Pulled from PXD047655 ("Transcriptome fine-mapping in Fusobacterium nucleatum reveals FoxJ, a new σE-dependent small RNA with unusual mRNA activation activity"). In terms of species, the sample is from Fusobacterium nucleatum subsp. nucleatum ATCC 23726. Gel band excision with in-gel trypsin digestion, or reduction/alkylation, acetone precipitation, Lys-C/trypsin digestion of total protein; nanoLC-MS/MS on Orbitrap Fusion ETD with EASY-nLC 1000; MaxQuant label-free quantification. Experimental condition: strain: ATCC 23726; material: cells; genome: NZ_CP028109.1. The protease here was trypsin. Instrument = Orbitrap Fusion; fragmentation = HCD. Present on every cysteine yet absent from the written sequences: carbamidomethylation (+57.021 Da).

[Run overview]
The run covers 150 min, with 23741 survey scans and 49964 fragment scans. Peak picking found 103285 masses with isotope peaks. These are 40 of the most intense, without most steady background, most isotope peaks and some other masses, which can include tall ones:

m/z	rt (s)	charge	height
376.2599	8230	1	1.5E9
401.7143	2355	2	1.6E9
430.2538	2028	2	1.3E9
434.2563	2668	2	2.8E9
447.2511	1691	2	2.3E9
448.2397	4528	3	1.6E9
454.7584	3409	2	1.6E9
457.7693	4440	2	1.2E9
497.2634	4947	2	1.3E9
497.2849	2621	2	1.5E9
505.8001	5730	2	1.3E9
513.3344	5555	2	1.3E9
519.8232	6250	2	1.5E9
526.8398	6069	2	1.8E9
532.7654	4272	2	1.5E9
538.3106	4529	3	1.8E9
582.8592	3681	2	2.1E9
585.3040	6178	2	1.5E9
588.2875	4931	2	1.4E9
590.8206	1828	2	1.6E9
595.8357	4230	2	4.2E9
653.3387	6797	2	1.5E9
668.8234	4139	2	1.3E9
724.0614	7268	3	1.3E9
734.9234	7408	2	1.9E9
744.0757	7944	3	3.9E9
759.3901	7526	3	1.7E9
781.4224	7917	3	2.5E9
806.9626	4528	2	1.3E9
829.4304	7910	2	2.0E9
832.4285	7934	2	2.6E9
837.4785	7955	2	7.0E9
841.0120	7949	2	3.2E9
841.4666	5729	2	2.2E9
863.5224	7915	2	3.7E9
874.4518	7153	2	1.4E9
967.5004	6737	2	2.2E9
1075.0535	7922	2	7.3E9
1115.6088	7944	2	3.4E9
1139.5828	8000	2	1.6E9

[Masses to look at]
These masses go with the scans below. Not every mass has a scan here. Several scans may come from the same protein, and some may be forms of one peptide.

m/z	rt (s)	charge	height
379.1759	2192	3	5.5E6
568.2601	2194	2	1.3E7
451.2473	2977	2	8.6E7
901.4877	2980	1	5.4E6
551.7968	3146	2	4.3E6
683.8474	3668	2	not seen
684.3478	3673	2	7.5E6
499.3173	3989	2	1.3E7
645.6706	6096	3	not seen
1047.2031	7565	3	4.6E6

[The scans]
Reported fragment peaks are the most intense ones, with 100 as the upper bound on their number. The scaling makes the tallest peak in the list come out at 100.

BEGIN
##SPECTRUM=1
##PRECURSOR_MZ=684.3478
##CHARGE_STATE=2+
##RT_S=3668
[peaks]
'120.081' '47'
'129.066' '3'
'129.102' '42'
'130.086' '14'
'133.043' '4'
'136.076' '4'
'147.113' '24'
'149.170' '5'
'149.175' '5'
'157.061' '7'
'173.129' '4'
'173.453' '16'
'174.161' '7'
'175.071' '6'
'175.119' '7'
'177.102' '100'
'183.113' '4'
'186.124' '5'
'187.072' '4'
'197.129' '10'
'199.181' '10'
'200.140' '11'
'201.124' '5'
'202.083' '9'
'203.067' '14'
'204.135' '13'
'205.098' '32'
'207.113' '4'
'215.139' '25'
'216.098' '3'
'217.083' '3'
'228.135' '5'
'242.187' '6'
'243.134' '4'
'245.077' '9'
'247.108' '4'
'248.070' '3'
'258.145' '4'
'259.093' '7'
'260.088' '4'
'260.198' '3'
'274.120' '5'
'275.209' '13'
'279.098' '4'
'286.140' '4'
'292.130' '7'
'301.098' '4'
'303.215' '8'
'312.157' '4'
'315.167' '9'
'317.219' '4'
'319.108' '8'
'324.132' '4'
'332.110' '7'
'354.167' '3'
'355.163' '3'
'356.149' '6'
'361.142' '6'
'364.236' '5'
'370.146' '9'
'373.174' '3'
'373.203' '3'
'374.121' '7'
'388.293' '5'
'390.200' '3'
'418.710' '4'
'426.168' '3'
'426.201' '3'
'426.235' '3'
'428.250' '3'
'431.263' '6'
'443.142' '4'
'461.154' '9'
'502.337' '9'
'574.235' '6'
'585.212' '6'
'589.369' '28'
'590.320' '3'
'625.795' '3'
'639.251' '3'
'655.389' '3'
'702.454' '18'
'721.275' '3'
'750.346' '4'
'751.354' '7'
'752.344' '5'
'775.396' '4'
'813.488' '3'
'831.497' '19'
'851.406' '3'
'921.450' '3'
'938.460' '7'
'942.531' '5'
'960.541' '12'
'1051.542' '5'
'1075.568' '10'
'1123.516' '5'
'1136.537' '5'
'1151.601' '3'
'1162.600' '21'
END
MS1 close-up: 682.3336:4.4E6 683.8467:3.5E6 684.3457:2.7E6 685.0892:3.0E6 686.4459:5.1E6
Plausible peptides: {"GFSDEEISNLKK via the M+1 peak": "high"}
Protein: Acyl-[acyl-carrier-protein]--UDP-N-acetylglucosamine O-acyltransferase (lpxA, Q8RFU2)
Peak annotations: F immonium 120.081 | y1-H2O 129.102 | y1-NH3 130.086 | y1 147.113 | internal IS-CO 173.129 | internal SD-CO 175.071 | a2 177.102 | internal IS-H2O 183.113 | internal NL-CO 200.140 | internal IS 201.124 | internal SN 202.083 | internal SD 203.067 | b2 205.098 | internal EI-CO 215.139 | internal DE-CO 217.083 | internal NL 228.135 | internal LK 242.187 | internal EI 243.134 | internal DE 245.077 | internal EE 259.093 | b3-H2O 274.120 | y2 275.209 | b3 292.130 | internal ISN 315.167 | internal SDE 332.110 | internal DEE 374.121 | y3 388.293 | internal ISNL 428.250 | internal SDEE 461.154 | y4 502.337 | y5 589.369 | y6 702.454 | y7-H2O 813.488 | y7 831.497 | y8-H2O 942.531 | y8 960.541 | y9 1075.568 | y10 1162.600

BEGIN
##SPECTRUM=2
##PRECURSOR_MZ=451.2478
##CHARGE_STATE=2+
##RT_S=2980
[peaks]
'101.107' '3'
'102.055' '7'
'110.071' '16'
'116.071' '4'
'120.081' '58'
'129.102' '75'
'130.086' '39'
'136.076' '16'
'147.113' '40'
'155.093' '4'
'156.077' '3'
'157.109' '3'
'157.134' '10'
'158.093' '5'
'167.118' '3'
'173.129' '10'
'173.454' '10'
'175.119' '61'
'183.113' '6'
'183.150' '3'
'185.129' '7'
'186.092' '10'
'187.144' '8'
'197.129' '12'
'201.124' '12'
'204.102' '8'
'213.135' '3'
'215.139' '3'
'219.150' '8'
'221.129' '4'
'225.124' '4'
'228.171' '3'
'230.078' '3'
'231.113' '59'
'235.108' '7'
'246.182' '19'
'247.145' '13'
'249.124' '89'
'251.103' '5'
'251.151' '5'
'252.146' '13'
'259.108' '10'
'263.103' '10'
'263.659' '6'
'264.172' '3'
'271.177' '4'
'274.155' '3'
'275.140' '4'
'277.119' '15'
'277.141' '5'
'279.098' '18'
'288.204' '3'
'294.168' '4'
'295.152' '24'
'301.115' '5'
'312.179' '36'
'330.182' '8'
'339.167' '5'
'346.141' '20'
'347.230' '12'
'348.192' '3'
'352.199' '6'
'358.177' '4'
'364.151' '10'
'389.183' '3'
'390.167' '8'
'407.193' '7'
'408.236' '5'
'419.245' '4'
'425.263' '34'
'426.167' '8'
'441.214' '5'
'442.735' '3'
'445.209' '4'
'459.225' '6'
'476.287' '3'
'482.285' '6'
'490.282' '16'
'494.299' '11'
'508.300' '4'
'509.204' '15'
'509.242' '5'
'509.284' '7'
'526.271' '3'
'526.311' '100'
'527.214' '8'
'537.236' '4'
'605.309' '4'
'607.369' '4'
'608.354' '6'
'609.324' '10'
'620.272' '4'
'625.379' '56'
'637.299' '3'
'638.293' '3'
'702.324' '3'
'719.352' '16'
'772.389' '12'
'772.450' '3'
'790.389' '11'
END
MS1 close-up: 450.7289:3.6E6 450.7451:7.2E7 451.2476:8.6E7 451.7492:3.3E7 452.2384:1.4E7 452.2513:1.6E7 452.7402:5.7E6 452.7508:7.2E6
Plausible peptides: {"EFVTIHR": "high"}
Protein: Acyl-[acyl-carrier-protein]--UDP-N-acetylglucosamine O-acyltransferase (lpxA, Q8RFU2)
Peak annotations: a1 102.055 | H immonium 110.071 | F immonium 120.081 | y1-H2O 157.109 | y1-NH3 158.093 | internal VT-CO 173.129 | y1 175.119 | internal VT-H2O 183.113 | internal TI-CO 187.144 | internal TI-H2O 197.129 | internal VT 201.124 | internal TI 215.139 | internal FV-CO 219.150 | internal FV 247.145 | a2 249.124 | internal IH 251.151 | b2-H2O 259.108 | y4²⁺ 263.659 | b2 277.119 | y2-H2O 294.168 | y2-NH3 295.152 | y2 312.179 | a3 348.192 | internal TIH 352.199 | b3-H2O 358.177 | y3-NH3 408.236 | y3 425.263 | parent-NH3²⁺ 442.735 | b4-H2O 459.225 | y4-H2O 508.300 | y4-NH3 509.284 | y4 526.311 | y5-H2O 607.369 | y5-NH3 608.354 | y5 625.379 | y6 772.450
Likely co-fragmented peptide: KYDFTVK (2+), giving y1 147.113 | y2 246.182 | y3 347.230 | b3 407.193 | y4 494.299 | y5 609.324 | y6 772.389

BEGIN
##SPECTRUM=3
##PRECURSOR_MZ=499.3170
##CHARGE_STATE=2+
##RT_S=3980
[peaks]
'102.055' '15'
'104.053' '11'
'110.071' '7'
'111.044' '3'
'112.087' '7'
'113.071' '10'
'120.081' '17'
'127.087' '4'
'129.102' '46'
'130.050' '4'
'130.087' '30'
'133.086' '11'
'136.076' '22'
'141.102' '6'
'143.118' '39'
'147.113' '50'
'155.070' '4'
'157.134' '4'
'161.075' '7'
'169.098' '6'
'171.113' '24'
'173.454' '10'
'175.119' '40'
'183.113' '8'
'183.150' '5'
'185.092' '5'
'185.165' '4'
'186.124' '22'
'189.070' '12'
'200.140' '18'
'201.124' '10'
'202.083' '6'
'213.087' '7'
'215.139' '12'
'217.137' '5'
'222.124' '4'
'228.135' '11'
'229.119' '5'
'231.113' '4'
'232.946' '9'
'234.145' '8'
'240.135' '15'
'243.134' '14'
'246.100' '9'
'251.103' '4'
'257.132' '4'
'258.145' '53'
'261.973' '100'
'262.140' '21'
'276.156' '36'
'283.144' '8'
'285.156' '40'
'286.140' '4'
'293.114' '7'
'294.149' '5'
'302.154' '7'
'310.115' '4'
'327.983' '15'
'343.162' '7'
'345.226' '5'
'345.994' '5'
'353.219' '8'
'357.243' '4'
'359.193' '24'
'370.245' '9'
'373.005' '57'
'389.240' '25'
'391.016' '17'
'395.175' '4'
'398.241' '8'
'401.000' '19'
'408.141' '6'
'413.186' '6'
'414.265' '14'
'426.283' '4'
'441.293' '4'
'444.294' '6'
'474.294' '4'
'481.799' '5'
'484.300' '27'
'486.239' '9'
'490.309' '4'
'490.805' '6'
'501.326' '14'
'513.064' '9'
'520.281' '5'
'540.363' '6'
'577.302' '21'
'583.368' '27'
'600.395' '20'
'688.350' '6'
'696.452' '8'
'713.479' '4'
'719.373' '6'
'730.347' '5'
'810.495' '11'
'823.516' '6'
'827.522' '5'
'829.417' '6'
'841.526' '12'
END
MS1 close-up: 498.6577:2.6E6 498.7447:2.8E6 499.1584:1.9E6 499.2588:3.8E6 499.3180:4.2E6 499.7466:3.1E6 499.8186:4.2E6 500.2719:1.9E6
Plausible peptides: {"GLNIVGLRR": "high"}
Protein: Acyl-[acyl-carrier-protein]--UDP-N-acetylglucosamine O-acyltransferase (lpxA, Q8RFU2)
Peak annotations: R-NH3 immonium 112.087 | a2 143.118 | b2 171.113 | y1 175.119 | b3 285.156 | y6²⁺ 357.243 | a4 370.245 | b4 398.241 | y7²⁺ 414.265 | internal VGLR 426.283 | y4-NH3 484.300 | parent-H2O²⁺ 490.309 | parent-NH3²⁺ 490.805 | y4 501.326 | y5-NH3 583.368 | y5 600.395 | y6-NH3 696.452 | y6 713.479 | y7-NH3 810.495 | b8 823.516 | y7 827.522

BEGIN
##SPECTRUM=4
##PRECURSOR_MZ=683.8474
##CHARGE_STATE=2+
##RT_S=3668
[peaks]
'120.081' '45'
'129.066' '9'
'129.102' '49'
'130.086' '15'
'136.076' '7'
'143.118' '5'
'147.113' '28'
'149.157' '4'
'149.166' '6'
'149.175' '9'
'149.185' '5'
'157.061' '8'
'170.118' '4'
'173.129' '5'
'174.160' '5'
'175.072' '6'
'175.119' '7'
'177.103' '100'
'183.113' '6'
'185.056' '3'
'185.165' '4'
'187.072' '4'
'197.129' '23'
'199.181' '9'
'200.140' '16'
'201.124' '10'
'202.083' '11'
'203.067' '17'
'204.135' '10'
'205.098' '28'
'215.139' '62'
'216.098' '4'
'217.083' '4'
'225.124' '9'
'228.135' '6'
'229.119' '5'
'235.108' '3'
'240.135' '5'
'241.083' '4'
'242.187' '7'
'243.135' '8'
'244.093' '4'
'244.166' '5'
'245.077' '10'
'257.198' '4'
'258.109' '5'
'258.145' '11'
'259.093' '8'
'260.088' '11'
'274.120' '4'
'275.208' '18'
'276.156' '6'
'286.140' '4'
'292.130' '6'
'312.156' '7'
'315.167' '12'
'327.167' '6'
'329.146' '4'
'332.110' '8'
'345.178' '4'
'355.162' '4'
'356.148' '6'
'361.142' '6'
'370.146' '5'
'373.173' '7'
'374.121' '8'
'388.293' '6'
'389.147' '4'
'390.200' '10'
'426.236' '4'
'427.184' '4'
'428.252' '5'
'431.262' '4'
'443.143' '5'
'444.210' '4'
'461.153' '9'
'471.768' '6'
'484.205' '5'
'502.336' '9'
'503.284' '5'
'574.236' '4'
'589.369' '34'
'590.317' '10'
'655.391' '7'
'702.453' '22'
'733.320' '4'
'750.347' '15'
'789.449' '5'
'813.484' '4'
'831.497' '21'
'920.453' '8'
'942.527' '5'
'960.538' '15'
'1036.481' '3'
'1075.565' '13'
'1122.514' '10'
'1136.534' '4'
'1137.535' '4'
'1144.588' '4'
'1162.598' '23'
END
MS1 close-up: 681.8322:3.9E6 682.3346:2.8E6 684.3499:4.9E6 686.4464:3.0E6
Plausible peptides: {"GFSDEEISNLKK": "high"}
Protein: Acyl-[acyl-carrier-protein]--UDP-N-acetylglucosamine O-acyltransferase (lpxA, Q8RFU2)
Peak annotations: F immonium 120.081 | y1-H2O 129.102 | y1-NH3 130.086 | y1 147.113 | a2 177.103 | b2 205.098 | y2-H2O 257.198 | b3-H2O 274.120 | y2 275.208 | b3 292.130 | internal ISN 315.167 | internal SDE 332.110 | internal DEE 374.121 | y3 388.293 | b4-H2O 389.147 | internal ISNL 428.252 | internal EISN 444.210 | internal SDEE 461.153 | y8-H2O²⁺ 471.768 | y4 502.336 | y5 589.369 | y6 702.453 | y7-H2O 813.484 | y7 831.497 | y8-H2O 942.527 | y8 960.538 | y9 1075.565 | y10-H2O 1144.588 | y10 1162.598

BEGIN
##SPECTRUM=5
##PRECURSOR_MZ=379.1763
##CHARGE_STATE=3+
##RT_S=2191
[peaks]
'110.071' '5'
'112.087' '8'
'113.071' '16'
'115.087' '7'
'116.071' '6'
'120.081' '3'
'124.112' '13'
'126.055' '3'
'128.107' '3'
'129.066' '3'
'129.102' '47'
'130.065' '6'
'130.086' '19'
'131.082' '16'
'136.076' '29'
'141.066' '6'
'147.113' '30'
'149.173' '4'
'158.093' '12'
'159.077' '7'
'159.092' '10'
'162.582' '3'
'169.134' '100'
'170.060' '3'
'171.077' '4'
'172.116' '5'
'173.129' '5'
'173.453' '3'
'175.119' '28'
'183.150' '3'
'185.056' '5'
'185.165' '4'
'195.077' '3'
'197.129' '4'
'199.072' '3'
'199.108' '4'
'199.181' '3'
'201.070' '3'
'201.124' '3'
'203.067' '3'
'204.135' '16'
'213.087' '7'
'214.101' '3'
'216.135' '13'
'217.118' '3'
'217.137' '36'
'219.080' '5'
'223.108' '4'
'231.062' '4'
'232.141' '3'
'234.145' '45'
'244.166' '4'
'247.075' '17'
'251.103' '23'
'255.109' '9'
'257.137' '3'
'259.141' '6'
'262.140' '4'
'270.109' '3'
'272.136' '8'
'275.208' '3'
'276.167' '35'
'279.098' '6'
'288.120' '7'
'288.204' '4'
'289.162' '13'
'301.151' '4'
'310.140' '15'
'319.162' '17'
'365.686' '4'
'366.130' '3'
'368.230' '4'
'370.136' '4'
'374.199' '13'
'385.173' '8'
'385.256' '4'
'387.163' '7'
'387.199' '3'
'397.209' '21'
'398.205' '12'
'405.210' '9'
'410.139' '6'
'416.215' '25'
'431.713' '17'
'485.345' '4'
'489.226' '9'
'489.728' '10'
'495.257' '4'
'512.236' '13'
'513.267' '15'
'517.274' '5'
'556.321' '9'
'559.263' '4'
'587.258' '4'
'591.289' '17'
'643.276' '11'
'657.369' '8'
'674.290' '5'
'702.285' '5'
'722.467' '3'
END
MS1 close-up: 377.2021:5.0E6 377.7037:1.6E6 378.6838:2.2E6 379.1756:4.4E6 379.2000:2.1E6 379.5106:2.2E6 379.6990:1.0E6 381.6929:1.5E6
Plausible peptides: {"GTDDRWETR": "high"}
Protein: Acyl-[acyl-carrier-protein]--UDP-N-acetylglucosamine O-acyltransferase (lpxA, Q8RFU2)
Peak annotations: R-NH3 immonium 112.087 | a2 131.082 | b2-H2O 141.066 | y1-NH3 158.093 | b2 159.077 | W immonium 159.092 | y1 175.119 | y2-NH3 259.141 | y2 276.167 | y5-NH3²⁺ 365.686 | y5²⁺ 374.199 | y3-H2O 387.199 | y3 405.210 | y6²⁺ 431.713 | y7²⁺ 489.226 | y7²⁺ M+1 489.728 | y4 591.289

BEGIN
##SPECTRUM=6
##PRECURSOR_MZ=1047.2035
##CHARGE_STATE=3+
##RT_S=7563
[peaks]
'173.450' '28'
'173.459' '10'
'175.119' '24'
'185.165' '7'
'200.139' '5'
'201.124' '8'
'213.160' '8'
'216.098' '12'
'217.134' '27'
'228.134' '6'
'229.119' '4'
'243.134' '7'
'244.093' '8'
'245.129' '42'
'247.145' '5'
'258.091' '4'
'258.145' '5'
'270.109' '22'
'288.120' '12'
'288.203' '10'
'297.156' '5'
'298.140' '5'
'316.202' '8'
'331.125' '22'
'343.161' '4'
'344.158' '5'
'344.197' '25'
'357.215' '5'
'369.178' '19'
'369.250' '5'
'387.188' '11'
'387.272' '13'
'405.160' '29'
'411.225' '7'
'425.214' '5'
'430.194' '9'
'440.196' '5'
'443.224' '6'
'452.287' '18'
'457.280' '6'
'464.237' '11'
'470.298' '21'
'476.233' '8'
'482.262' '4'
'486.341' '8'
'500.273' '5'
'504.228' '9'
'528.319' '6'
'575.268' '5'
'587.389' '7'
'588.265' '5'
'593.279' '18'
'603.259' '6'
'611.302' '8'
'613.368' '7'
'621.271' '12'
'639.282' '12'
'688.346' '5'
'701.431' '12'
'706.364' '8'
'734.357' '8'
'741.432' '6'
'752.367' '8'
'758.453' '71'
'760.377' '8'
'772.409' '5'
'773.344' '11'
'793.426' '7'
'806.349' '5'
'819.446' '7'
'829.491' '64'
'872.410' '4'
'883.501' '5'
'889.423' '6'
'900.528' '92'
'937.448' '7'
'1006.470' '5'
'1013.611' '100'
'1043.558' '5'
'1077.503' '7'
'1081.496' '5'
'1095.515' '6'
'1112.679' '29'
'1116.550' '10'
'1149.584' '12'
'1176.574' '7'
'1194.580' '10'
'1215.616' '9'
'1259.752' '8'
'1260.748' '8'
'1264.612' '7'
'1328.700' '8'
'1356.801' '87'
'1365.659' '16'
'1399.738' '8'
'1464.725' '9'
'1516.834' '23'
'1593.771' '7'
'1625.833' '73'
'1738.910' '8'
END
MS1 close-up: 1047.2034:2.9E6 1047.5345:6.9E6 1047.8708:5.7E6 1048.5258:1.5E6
Plausible peptides: {"IGSYSMIGGASAVSQDVCPFVLAAGNTVVLR": "high"}
Protein: Acyl-[acyl-carrier-protein]--UDP-N-acetylglucosamine O-acyltransferase (lpxA, Q8RFU2)
Peak annotations: y1 175.119 | internal VL-CO 185.165 | internal TV 201.124 | internal VL 213.160 | internal SQ 216.098 | internal PF-CO 217.134 | internal IGG 228.134 | internal QD 244.093 | internal PF 245.129 | internal FV 247.145 | internal CP 258.091 | b3 258.145 | y2 288.203 | internal SQD 331.125 | internal QDV 343.161 | internal AGNT 344.158 | internal PFV 344.197 | y3 387.272 | internal CPF 405.160 | internal VSQD 430.194 | internal PFVL 457.280 | y4 486.341 | internal VCPF 504.228 | internal PFVLA 528.319 | y5 587.389 | b6-H2O 621.271 | b6 639.282 | y6 701.431 | b7-H2O 734.357 | y7-NH3 741.432 | b7 752.367 | y7 758.453 | y8 829.491 | y9-NH3 883.501 | y9 900.528 | b10 937.448 | b11-H2O 1006.470 | y10 1013.611 | b12-H2O 1077.503 | b12 1095.515 | y11 1112.679 | b13-H2O 1176.574 | b13 1194.580 | y12 1259.752 | y12 M+1 1260.748 | y13 1356.801 | y14 1516.834
Likely co-fragmented peptide: DATVLEVTDGCLLIETSEK (2+), giving b3 288.120 | b4 387.188 | y4 464.237 | b5 500.273 | y5 593.279 | y6 706.364 | y7 819.446 | y10 1149.584 | y11 1264.612 | y12 1365.659 | y13 1464.725 | y14 1593.771

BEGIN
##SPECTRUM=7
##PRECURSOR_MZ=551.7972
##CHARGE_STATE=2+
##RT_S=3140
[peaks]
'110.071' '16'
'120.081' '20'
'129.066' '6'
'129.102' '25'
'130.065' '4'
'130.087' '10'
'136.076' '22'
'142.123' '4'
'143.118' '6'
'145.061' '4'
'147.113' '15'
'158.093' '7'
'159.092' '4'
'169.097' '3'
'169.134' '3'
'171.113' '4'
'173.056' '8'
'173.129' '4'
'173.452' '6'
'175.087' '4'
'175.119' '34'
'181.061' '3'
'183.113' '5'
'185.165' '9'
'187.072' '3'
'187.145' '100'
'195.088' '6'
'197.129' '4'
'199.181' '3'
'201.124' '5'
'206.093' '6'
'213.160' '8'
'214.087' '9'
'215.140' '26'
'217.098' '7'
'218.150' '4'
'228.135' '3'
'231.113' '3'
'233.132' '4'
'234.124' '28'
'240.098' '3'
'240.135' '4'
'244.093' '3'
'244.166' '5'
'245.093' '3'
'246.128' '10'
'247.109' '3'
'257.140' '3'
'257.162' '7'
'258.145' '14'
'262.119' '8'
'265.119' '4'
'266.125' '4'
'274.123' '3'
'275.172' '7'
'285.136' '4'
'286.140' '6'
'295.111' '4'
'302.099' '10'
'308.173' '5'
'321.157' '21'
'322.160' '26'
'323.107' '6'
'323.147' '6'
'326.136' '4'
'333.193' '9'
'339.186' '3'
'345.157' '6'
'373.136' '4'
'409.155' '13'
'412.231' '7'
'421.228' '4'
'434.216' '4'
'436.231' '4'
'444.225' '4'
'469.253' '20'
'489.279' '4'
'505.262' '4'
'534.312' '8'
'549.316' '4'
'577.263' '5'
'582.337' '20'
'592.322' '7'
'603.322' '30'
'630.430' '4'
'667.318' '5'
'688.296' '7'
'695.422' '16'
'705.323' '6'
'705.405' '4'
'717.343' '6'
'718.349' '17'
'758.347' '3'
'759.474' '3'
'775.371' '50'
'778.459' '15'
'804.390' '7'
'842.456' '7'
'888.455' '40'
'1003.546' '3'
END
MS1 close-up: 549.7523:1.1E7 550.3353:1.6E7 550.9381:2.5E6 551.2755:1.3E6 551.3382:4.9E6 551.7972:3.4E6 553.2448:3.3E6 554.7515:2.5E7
Plausible peptides: {"TIIGN(+0.98)NNSIR": "fairly high"}
Protein: Acyl-[acyl-carrier-protein]--UDP-N-acetylglucosamine O-acyltransferase (lpxA, Q8RFU2)
Peak annotations: y1-NH3 158.093 | y1 175.119 | a2 187.145 | b2-H2O 197.129 | b2 215.140 | internal IGN(+0.98) 286.140 | y4 489.279 | y5 603.322 | y6 718.349 | y7-NH3 758.347 | y7 775.371 | y8 888.455

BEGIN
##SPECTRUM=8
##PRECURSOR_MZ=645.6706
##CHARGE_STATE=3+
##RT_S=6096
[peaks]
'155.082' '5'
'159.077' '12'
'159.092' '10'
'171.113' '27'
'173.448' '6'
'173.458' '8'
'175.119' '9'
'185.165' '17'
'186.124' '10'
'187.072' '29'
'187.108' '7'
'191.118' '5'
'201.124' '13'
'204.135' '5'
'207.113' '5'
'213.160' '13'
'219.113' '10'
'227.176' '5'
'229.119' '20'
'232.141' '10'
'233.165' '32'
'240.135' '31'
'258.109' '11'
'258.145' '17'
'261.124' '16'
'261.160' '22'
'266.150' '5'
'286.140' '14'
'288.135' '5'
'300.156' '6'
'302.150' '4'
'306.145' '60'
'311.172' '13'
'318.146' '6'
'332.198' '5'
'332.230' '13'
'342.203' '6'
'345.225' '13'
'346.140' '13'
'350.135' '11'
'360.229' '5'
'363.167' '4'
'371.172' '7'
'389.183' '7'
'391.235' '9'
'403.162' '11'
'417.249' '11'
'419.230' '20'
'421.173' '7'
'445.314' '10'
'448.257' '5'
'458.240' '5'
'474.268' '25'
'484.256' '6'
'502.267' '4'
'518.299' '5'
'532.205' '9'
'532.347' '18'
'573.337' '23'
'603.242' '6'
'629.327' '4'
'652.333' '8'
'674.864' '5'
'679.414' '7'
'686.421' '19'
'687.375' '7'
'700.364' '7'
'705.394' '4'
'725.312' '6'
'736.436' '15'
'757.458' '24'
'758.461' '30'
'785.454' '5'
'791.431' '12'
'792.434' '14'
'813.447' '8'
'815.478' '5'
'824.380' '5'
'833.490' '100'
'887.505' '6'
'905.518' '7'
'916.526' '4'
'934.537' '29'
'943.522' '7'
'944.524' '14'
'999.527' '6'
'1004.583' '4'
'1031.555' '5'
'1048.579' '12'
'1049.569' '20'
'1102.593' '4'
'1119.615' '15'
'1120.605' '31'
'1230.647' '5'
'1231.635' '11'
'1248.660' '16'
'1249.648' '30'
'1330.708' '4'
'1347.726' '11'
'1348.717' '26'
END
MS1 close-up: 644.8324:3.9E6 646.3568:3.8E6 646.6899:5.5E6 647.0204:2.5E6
Plausible peptides: no reliable match

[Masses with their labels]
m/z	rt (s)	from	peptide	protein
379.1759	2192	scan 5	GTDDRWETR	lpxA
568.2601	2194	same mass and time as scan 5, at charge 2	GTDDRWETR	lpxA
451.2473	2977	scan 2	EFVTIHR	lpxA
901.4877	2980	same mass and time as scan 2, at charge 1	EFVTIHR	lpxA
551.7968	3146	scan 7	TIIGN(+0.98)NNSIR	lpxA
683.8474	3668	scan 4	GFSDEEISNLKK	lpxA
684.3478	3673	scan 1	GFSDEEISNLKK via the M+1 peak	lpxA
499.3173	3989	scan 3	GLNIVGLRR	lpxA
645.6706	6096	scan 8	no label	-
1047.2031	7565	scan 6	IGSYSMIGGASAVSQDVCPFVLAAGNTVVLR	lpxA

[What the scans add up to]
- Scans 1, 2, 3, 4, 5, 6 and 7: 6 peptides of Acyl-[acyl-carrier-protein]--UDP-N-acetylglucosamine O-acyltransferase (lpxA, Q8RFU2). These scans cover residues 80-105, 160-199 and 201-212 of its 257 residues.